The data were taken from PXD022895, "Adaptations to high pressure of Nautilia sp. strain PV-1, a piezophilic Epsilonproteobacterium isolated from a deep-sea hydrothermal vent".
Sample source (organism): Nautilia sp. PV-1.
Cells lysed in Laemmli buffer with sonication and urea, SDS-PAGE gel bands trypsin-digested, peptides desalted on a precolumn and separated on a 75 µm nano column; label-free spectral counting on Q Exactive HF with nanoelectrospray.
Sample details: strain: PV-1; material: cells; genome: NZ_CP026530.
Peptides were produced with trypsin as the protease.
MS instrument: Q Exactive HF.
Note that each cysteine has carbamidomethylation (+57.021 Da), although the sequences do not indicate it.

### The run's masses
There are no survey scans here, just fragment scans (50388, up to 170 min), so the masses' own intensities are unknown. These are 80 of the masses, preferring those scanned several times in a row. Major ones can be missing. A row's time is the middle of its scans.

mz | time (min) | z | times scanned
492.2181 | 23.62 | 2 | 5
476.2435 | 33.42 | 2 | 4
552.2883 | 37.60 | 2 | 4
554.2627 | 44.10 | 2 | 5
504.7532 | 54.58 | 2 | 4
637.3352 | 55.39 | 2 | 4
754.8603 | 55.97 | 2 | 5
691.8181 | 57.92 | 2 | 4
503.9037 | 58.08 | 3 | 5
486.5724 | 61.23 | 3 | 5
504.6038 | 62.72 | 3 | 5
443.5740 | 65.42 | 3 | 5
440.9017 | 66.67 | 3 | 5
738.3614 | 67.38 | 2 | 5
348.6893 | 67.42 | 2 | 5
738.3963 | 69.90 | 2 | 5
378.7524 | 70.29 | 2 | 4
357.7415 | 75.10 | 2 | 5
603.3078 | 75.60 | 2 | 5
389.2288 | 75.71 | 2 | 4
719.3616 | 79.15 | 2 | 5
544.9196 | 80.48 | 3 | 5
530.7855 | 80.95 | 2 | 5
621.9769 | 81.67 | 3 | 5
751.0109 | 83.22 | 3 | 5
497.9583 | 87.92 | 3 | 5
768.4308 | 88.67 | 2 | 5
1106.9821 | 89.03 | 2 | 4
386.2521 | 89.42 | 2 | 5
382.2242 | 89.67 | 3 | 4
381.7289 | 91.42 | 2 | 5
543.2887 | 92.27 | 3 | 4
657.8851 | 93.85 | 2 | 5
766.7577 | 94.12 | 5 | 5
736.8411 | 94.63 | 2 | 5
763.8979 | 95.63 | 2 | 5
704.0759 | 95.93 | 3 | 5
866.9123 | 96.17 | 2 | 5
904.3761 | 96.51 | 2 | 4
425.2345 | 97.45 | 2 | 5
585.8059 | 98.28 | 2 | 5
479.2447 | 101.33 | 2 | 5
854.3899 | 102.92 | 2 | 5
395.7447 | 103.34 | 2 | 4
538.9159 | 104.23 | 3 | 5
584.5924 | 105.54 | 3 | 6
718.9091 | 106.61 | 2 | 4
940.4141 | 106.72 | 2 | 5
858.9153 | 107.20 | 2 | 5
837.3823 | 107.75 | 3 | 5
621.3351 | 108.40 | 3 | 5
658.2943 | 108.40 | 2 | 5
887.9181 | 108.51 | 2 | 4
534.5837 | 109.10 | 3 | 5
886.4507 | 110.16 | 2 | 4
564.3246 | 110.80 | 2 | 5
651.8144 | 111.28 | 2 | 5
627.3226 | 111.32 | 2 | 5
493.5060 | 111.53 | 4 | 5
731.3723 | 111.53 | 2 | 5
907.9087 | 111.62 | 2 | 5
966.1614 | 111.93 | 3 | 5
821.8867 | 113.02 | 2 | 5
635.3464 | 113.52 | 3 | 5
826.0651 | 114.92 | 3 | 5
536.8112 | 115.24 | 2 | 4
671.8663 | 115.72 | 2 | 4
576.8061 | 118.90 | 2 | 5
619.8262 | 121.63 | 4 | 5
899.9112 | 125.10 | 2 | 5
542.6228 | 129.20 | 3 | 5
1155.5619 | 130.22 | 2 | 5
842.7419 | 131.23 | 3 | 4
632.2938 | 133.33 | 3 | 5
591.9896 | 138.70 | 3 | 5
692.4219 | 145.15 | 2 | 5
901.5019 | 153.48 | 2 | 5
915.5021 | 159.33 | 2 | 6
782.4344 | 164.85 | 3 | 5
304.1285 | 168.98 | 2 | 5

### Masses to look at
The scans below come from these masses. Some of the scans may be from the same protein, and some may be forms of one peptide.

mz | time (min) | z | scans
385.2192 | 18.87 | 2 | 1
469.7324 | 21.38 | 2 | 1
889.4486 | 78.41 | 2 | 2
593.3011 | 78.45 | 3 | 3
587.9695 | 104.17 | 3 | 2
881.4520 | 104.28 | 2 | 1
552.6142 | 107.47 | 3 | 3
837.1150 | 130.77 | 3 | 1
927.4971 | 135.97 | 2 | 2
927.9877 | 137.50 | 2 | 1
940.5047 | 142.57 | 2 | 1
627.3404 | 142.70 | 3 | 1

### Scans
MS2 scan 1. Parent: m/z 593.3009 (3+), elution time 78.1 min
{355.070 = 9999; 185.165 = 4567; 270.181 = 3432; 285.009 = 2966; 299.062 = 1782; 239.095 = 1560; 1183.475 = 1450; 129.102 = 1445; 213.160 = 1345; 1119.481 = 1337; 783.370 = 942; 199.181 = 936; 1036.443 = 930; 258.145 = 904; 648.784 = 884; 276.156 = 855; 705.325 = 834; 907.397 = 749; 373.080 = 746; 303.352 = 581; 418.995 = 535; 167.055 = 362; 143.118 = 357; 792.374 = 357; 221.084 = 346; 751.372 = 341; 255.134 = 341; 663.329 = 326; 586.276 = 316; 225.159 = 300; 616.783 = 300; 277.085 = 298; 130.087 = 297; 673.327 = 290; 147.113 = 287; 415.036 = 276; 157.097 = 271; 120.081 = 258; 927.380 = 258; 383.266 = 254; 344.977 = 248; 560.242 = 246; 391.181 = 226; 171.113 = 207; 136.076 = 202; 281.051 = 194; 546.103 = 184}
Best match: VIGVLIM[Oxidation]EDESGKDEK
Probability correct: 0.99
Alternatives: none
From: Inorganic pyrophosphatase (ppa, B9L9V2, Nautilia profundicola)
Peak labels:
y1 147.113
y2 276.156
y3 391.181
y6 663.329
y7 792.374
y8 907.397
y9 1036.443
y10 1183.475
y11^2+ 648.784
y12^2+ 705.325
y14^2+ 783.370
b2 213.160
b3 270.181
y1-H2O 129.102
y1-NH3 130.087
y2-H2O 258.145
y10-CH4SO 1119.481
y11-CH4SO^2+ 616.783
y12-CH4SO^2+ 673.327
y14-CH4SO^2+ 751.372
a2 185.165
internal IGVL 383.266

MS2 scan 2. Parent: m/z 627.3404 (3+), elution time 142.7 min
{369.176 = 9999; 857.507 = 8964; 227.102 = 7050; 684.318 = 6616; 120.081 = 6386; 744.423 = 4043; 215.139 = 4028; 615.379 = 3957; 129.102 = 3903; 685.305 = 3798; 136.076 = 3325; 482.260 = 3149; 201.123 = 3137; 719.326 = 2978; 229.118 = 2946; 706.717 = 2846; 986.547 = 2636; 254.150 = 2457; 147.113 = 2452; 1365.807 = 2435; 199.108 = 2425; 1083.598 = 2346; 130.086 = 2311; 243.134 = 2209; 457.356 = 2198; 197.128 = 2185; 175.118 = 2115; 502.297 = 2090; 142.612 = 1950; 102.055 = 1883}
Best match: [Delta:H(2)C(2)]-INDLSDLPEIELNQIK
Probability correct: 0.90
Alternatives: none
From: Inorganic pyrophosphatase (ppa, B9L9V2, Nautilia profundicola)
Peak labels:
y1 147.113
y4 502.297
y5 615.379
y6 744.423
y7 857.507
y8 986.547
y9 1083.598
b2 254.150
b3 369.176
b4 482.260
b6 684.318
y1-H2O 129.102
y1-NH3 130.086
internal PE-CO 199.108
internal LS 201.123
internal EI-CO 215.139
internal PE 227.102
internal DL 229.118
internal EI 243.134
E immonium 102.055

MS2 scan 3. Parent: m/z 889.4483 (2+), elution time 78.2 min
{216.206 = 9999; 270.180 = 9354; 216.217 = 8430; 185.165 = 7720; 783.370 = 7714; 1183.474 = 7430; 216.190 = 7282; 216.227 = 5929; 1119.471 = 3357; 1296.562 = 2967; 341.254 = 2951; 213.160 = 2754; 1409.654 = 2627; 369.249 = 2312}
The same neutral mass as scan 1, in a different charge state and at about the same time. The peaks in common include scan 1's b2, b3, y10 and y14^2+.
Best match: VIGVLIM[Oxidation]EDESGKDEK
Probability correct: 0.90
Alternatives: none
From: Inorganic pyrophosphatase (ppa, B9L9V2, Nautilia profundicola)
Peak labels:
y10 1183.474
y11 1296.562
y12 1409.654
y14^2+ 783.370
b2 213.160
b3 270.180
b4 369.249
y10-CH4SO 1119.471
a2 185.165
a4 341.254

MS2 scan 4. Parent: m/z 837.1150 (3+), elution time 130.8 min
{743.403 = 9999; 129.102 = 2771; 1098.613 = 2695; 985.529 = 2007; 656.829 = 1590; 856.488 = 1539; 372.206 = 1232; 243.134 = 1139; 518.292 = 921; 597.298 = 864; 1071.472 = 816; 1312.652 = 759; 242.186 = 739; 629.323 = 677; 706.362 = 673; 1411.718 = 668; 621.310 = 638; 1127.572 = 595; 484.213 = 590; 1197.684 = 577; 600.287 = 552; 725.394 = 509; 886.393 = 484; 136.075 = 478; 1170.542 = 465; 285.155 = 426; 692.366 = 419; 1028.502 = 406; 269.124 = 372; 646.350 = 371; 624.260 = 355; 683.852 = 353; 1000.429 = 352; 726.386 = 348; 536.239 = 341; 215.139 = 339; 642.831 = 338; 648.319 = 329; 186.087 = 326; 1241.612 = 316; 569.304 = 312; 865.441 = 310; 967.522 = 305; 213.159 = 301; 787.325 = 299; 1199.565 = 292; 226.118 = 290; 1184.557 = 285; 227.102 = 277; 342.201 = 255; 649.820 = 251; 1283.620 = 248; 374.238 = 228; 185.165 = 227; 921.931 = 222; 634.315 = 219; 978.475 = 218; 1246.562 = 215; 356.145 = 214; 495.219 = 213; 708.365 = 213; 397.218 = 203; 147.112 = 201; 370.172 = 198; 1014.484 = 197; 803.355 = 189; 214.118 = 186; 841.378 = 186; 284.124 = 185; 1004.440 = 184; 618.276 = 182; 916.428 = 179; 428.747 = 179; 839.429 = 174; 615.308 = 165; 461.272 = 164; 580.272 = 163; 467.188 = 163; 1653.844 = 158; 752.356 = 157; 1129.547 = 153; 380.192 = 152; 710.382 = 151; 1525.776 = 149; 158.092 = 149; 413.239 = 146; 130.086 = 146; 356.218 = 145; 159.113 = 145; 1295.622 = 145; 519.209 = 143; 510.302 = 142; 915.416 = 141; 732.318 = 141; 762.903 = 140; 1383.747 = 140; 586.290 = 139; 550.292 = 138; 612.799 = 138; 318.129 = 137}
Best match: IKPGNPEEYVNAVIEIPQGSNIK
Probability correct: 0.99
Alternatives: none
From: Inorganic pyrophosphatase (ppa, B9L9V2, Nautilia profundicola)
Peak labels:
y1 147.112
y3 374.238
y4 461.272
y5 518.292
y6 646.350
y7 743.403
y7^2+ 372.206
y8 856.488
y8^2+ 428.747
y9 985.529
y10 1098.613
y11 1197.684
b2 242.186
b5 510.302
b8 865.441
b9 1028.502
b10 1127.572
b11 1241.612
b11^2+ 621.310
b12 1312.652
b12^2+ 656.829
b13 1411.718
b13^2+ 706.362
b14^2+ 762.903
b15 1653.844
y1-H2O 129.102
y1-NH3 130.086
y6-NH3 629.323
y7-H2O 725.394
y9-H2O 967.522
b11-NH3^2+ 612.799
b12-NH3 1295.622
b12-NH3^2+ 648.319
internal NA-CO 158.092
internal VI-CO 185.165
internal NA 186.087
internal VI 213.159
internal VN 214.118
internal IE-CO 215.139
internal PQ 226.118
internal PE 227.102
internal IE 243.134
internal PGN 269.124
internal VNA 285.155
internal VIE 342.201
internal PEE 356.145
internal IEI 356.218
internal PQGS 370.172
internal KPGN 397.218
internal AVIE 413.239
internal PQGSN 484.213
internal PGNPE 495.219
internal PEEY 519.209
internal PQGSNI 597.298
internal PEEYV 618.276
internal PGNPEE 624.260
internal PEEYVN 732.318
Y immonium 136.075

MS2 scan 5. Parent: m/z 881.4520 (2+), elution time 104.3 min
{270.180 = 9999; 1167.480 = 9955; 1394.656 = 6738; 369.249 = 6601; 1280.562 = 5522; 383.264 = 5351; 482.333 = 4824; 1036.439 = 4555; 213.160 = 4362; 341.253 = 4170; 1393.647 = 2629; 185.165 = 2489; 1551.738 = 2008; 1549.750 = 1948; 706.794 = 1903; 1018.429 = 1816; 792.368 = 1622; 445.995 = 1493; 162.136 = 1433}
Compared with scan 1, this peptide measures about 15.99 Da lighter. The peaks in common include scan 1's b2, b3, y7 and y9. Shifted by that mass: that scan's y10 to 1167.480.
Best match: VIGVLIMEDESGKDEK
Probability correct: 0.90
Alternatives: none
From: Inorganic pyrophosphatase (ppa, B9L9V2, Nautilia profundicola)
Peak labels:
y7 792.368
y9 1036.439
y10 1167.480
y11 1280.562
y12 1393.647
y14 1549.750
b2 213.160
b3 270.180
b4 369.249
b5 482.333
y9-H2O 1018.429
a2 185.165
a4 341.253
internal IGVL 383.264

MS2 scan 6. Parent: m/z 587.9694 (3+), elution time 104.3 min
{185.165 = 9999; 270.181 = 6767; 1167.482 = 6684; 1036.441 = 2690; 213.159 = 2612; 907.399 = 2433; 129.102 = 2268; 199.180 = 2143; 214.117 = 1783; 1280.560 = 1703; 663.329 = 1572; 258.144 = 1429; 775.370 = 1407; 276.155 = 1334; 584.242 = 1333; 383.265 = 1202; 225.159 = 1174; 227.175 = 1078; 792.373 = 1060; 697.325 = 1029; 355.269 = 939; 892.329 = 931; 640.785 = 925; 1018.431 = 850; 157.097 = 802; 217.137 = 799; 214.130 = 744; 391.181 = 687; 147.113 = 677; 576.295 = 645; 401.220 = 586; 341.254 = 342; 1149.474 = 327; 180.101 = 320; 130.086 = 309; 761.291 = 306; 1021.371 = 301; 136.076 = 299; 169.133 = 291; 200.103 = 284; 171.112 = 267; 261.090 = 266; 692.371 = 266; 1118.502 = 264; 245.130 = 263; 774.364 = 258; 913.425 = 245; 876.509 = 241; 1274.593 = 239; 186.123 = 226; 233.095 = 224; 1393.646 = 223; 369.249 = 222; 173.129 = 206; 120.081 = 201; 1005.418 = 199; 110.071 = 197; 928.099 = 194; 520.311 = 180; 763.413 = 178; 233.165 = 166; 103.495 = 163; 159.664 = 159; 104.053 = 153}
The same neutral mass as scan 5, at another charge and at about the same time. Recurring here: that scan's b2, b3, b4, y7, y9, y10, y11 and y12.
Best match: VIGVLIMEDESGKDEK
Probability correct: 0.99
Alternatives: none
From: Inorganic pyrophosphatase (ppa, B9L9V2, Nautilia profundicola)
Peak labels:
y1 147.113
y2 276.155
y3 391.181
y5 576.295
y6 663.329
y7 792.373
y8 907.399
y9 1036.441
y10 1167.482
y10^2+ 584.242
y11 1280.560
y11^2+ 640.785
y12 1393.646
y12^2+ 697.325
y14^2+ 775.370
b2 213.159
b3 270.181
b4 369.249
y1-H2O 129.102
y1-NH3 130.086
y2-H2O 258.144
y7-H2O 774.364
y9-H2O 1018.431
y10-H2O 1149.474
a2 185.165
a4 341.254
internal GV 157.097
internal IG 171.112
internal GK 186.123
internal LI-CO 199.180
internal IM-CO 217.137
internal LI 227.175
internal ME-CO 233.095
internal IM 245.130
internal ME 261.090
internal IGVL 383.265
M immonium 104.053

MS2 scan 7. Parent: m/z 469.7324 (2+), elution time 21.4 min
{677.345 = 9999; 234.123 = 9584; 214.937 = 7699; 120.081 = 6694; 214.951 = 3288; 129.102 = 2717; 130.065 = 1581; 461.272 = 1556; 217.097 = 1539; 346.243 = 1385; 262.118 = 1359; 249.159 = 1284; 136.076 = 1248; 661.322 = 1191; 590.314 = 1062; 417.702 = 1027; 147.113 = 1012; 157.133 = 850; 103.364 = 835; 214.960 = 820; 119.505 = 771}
Best match: NFSEDKAK
Probability correct: 0.95
Alternatives: none
From: Transcription antitermination protein NusB (nusB, B9L730, Nautilia profundicola)
Peak labels:
y1 147.113
y3 346.243
y4 461.272
y5 590.314
y6 677.345
b2 262.118
y1-H2O 129.102
a2 234.123
F immonium 120.081

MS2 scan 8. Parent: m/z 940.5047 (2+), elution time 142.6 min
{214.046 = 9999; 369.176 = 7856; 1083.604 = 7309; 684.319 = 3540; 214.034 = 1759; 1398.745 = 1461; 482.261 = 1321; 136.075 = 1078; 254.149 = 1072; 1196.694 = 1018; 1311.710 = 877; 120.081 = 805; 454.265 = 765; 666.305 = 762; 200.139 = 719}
Best match: [Delta:H(2)C(2)]-INDLSDLPEIELNQIK
Probability correct: 0.40
Alternatives: something else - 0.60
From: Inorganic pyrophosphatase (ppa, B9L9V2, Nautilia profundicola), if the peptide is right
Peak labels:
y9 1083.604
y10 1196.694
y11 1311.710
y12 1398.745
b2 254.149
b3 369.176
b4 482.261
b6 684.319
b6-H2O 666.305
a4 454.265

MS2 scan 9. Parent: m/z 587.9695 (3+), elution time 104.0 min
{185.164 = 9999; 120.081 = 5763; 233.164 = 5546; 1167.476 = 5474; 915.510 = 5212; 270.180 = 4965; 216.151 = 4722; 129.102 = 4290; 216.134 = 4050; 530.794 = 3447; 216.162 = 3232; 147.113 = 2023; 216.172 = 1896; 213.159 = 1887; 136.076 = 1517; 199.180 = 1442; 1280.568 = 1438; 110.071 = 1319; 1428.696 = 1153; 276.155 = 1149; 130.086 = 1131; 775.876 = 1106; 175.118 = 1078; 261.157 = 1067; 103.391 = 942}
Same precursor as scan 6 and at about the same time. Recurring here: scan 6's b2, b3, y1, y2, y10 and y11.
Best match: VIGVLIMEDESGKDEK
Probability correct: 0.90
Alternatives: none
From: Inorganic pyrophosphatase (ppa, B9L9V2, Nautilia profundicola)
Peak labels:
y1 147.113
y2 276.155
y10 1167.476
y11 1280.568
b2 213.159
b3 270.180
y1-H2O 129.102
y1-NH3 130.086
a2 185.164

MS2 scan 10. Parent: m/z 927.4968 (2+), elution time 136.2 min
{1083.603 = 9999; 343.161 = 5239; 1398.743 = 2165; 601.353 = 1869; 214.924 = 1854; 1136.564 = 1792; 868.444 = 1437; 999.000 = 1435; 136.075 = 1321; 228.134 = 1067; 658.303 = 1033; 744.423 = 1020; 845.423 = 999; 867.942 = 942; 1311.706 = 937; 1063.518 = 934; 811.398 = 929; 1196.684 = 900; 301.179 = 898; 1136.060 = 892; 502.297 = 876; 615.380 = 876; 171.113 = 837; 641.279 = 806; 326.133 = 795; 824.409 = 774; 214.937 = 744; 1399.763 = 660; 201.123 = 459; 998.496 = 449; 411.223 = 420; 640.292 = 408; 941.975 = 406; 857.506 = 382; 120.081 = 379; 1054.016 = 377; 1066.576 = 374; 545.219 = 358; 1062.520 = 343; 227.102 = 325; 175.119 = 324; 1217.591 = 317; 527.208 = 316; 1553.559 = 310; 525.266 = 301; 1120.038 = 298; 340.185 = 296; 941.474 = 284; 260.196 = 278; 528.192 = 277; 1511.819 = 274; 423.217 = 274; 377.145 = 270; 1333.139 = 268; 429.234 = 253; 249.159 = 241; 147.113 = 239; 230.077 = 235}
Against scan 2, the neutral mass is about 26.02 Da lighter. Recurring here: scan 2's y1, y4, y5, y6, y7 and y9. Moved by the same mass: scan 2's b2 to 228.134, b3 to 343.161, b6 to 658.303.
Best match: INDLSDLPEIELNQIK
Probability correct: 0.99
Alternatives: none
From: Inorganic pyrophosphatase (ppa, B9L9V2, Nautilia profundicola)
Peak labels:
y1 147.113
y2 260.196
y4 502.297
y5 615.380
y6 744.423
y7 857.506
y9 1083.603
y10 1196.684
y11 1311.706
y12 1398.743
y13 1511.819
b2 228.134
b3 343.161
b6 658.303
b8 868.444
y9-NH3 1066.576
b3-NH3 326.133
b5-H2O 525.266
b6-H2O 640.292
b6-NH3 641.279
internal LS 201.123
internal PE 227.102
internal ND 230.077
internal LPE 340.185
internal LSDL 429.234

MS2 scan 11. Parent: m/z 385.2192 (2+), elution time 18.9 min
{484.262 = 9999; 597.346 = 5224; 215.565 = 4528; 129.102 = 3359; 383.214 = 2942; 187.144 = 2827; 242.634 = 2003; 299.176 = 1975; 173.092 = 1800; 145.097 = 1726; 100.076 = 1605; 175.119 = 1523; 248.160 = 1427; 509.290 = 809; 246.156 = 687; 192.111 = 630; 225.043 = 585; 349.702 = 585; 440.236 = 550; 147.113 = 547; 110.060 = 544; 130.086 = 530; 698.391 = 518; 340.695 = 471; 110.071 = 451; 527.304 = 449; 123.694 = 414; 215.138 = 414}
Best match: ATITHAR
Probability correct: 0.99
Alternatives: none
From: Transcription antitermination protein NusB (nusB, B9L730, Nautilia profundicola)
Peak labels:
y1 175.119
y2 246.156
y3 383.214
y4 484.262
y4^2+ 242.634
y5 597.346
y5^2+ 299.176
y6 698.391
y6^2+ 349.702
b2 173.092
y6-H2O^2+ 340.695
a2 145.097
internal TI-CO 187.144
internal TI 215.138
H immonium 110.071

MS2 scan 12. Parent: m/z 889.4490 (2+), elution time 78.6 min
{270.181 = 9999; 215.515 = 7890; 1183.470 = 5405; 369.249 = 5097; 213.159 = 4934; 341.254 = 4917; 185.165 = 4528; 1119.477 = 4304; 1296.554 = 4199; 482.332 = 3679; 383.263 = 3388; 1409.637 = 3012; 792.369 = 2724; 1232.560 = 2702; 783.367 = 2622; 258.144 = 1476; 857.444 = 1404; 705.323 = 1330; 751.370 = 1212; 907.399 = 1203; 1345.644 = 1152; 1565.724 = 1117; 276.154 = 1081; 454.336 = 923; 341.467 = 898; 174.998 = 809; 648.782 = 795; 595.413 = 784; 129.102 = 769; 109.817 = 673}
Same precursor as scan 3 and at about the same time. Shared peaks include that scan's b2, b3, b4, y10, y11, y12 and y14^2+.
Best match: VIGVLIM[Oxidation]EDESGKDEK
Probability correct: 0.99
Alternatives: none
From: Inorganic pyrophosphatase (ppa, B9L9V2, Nautilia profundicola)
Peak labels:
y2 276.154
y7 792.369
y8 907.399
y10 1183.470
y11 1296.554
y11^2+ 648.782
y12 1409.637
y12^2+ 705.323
y14 1565.724
y14^2+ 783.367
b2 213.159
b3 270.181
b4 369.249
b5 482.332
b6 595.413
y1-H2O 129.102
y2-H2O 258.144
y10-CH4SO 1119.477
y11-CH4SO 1232.560
y12-CH4SO 1345.644
y14-CH4SO^2+ 751.370
a2 185.165
a4 341.254
a5 454.336
prec-CH4SO^2+ 857.444
internal IGVL 383.263

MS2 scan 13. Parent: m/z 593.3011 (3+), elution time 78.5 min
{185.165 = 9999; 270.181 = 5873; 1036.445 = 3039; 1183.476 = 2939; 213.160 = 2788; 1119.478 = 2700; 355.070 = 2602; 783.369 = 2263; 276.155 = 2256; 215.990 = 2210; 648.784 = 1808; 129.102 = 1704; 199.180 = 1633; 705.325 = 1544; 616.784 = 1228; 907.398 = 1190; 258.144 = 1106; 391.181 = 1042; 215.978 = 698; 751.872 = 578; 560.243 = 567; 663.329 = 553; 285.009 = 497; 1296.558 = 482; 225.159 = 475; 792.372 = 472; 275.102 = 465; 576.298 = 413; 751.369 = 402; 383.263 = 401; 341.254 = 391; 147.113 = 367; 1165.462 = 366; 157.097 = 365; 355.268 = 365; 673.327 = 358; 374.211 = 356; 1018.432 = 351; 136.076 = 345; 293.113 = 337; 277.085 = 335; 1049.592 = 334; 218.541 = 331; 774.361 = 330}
Same neutral mass as scan 3, in a different charge state and at about the same time. The peaks in common include that scan's b2, b3, y10, y11 and y14^2+.
Best match: VIGVLIM[Oxidation]EDESGKDEK
Probability correct: 0.99
Alternatives: none
From: Inorganic pyrophosphatase (ppa, B9L9V2, Nautilia profundicola)
Peak labels:
y1 147.113
y2 276.155
y3 391.181
y5 576.298
y6 663.329
y7 792.372
y8 907.398
y9 1036.445
y10 1183.476
y11 1296.558
y11^2+ 648.784
y12^2+ 705.325
y14^2+ 783.369
b2 213.160
b3 270.181
b14^2+ 751.872
y1-H2O 129.102
y2-H2O 258.144
y7-H2O 774.361
y9-H2O 1018.432
y10-CH4SO 1119.478
y10-H2O 1165.462
y11-CH4SO^2+ 616.784
y12-CH4SO^2+ 673.327
y14-CH4SO^2+ 751.369
a2 185.165
internal GV 157.097
internal M[Oxidation]E 277.085
internal LIM[Oxidation] 374.211
internal IGVL 383.263

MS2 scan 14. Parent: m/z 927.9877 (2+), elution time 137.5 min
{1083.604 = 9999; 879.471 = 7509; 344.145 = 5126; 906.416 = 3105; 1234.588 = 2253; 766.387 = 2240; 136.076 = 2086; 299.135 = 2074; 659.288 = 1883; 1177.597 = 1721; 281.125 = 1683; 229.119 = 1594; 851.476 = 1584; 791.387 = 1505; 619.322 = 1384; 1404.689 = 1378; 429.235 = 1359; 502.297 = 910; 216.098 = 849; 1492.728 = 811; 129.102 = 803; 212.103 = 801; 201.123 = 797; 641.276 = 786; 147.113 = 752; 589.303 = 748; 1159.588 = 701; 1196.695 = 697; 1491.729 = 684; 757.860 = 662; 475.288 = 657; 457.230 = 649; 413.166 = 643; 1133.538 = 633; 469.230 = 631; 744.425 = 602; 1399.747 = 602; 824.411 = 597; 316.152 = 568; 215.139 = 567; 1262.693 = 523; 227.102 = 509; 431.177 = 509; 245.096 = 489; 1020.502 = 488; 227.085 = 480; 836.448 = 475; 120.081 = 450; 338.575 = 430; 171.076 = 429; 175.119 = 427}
Relative to scan 10, the neutral mass is about 0.98 Da heavier. The peaks in common include that scan's y1, y4, y6, y9 and y10. Moved by the same mass: scan 10's b2 to 229.119, b3 to 344.145, b6 to 659.288.
Best match: IN[Deamidated]DLSDLPEIELNQIK
Probability correct: 0.98
Alternatives: none
From: Inorganic pyrophosphatase (ppa, B9L9V2, Nautilia profundicola)
Peak labels:
y1 147.113
y4 502.297
y6 744.425
y9 1083.604
y10 1196.695
b2 229.119
b3 344.145
b4 457.230
b6 659.288
y1-H2O 129.102
b6-H2O 641.276
a2 201.123
a3 316.152
a4 429.235
internal N[Deamidated]DLS 431.177
internal PEIE 469.230

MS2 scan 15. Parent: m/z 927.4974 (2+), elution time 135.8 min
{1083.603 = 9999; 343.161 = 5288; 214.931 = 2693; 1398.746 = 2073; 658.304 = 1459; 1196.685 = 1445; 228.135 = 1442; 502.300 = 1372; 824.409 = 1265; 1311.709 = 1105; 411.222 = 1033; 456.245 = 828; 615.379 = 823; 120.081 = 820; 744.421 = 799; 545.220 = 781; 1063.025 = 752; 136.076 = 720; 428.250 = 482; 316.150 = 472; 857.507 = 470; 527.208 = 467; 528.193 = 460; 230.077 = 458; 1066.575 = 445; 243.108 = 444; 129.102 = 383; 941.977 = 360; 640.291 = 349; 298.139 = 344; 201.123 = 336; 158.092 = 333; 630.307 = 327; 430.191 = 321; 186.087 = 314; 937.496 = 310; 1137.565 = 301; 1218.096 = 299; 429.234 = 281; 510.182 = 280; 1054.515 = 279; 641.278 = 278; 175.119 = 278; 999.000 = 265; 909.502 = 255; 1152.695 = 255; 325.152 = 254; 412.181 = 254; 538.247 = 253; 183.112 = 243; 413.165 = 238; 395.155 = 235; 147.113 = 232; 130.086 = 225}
Same precursor as scan 10 and at about the same time. The peaks in common include that scan's y4, y5, y6, y7, y9, y10, y11 and y12.
Best match: INDLSDLPEIELNQIK
Probability correct: 0.99
Alternatives: none
From: Inorganic pyrophosphatase (ppa, B9L9V2, Nautilia profundicola)
Peak labels:
y1 147.113
y4 502.300
y5 615.379
y6 744.421
y7 857.507
y9 1083.603
y10 1196.685
y11 1311.709
y12 1398.746
b2 228.135
b3 343.161
b4 456.245
b6 658.304
y1-H2O 129.102
y1-NH3 130.086
y9-NH3 1066.575
b3-H2O 325.152
b6-H2O 640.291
b6-NH3 641.278
a4 428.250
a6 630.307
internal LS-H2O 183.112
internal LS 201.123
internal ND 230.077
internal NQ 243.108
internal DLS-H2O 298.139
internal DLS 316.150
internal LSDL 429.234
internal NDLS 430.191

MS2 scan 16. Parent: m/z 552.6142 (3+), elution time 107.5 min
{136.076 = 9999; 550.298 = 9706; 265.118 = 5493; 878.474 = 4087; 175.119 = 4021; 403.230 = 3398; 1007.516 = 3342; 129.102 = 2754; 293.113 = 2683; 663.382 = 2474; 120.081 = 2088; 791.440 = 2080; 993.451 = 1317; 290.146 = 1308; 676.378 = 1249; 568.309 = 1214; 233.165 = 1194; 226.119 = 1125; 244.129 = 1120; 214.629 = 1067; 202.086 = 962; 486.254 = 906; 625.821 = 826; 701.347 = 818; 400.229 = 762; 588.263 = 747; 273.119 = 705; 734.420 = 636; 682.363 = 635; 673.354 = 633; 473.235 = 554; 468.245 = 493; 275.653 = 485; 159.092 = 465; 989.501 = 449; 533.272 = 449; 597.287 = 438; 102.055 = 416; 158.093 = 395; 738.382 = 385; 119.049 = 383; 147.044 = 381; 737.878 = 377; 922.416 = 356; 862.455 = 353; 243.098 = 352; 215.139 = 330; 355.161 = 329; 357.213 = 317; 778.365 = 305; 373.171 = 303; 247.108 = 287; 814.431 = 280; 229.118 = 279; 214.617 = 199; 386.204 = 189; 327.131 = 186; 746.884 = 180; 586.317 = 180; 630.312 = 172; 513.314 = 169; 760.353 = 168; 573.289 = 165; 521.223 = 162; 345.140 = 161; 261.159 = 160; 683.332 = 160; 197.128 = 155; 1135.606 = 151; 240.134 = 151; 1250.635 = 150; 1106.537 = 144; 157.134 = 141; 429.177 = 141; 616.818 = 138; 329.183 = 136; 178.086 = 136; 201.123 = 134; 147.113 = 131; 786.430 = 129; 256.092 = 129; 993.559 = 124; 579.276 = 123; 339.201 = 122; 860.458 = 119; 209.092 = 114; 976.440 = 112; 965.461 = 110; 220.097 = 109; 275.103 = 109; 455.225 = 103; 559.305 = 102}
Best match: unassigned

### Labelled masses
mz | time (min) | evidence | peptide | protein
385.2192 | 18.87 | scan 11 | ATITHAR | nusB
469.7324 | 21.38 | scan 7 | NFSEDKAK | nusB
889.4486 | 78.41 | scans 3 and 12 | VIGVLIM[Oxidation]EDESGKDEK | ppa
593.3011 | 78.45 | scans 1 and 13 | VIGVLIM[Oxidation]EDESGKDEK | ppa
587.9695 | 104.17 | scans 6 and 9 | VIGVLIMEDESGKDEK | ppa
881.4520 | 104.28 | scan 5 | VIGVLIMEDESGKDEK | ppa
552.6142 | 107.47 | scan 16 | not assigned | -
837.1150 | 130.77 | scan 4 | IKPGNPEEYVNAVIEIPQGSNIK | ppa
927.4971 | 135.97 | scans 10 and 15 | INDLSDLPEIELNQIK | ppa
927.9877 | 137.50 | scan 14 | IN[Deamidated]DLSDLPEIELNQIK | ppa
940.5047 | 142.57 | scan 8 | [Delta:H(2)C(2)]-INDLSDLPEIELNQIK (only a guess) | ppa, if the peptide is right
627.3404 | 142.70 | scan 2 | [Delta:H(2)C(2)]-INDLSDLPEIELNQIK | ppa

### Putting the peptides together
- Scans 1, 2, 3, 4, 5, 6, 9, 10, 12, 13, 14 and 15: 3 peptides of Inorganic pyrophosphatase (ppa, B9L9V2, Nautilia profundicola). These scans cover residues 6-28, 88-103 and 119-134 of its 172 residues. Scan 8 may belong here too.
- Scans 7 and 11: 2 peptides of Transcription antitermination protein NusB (nusB, B9L730, Nautilia profundicola). These scans cover residues 2-8 and 111-118 of its 136 residues.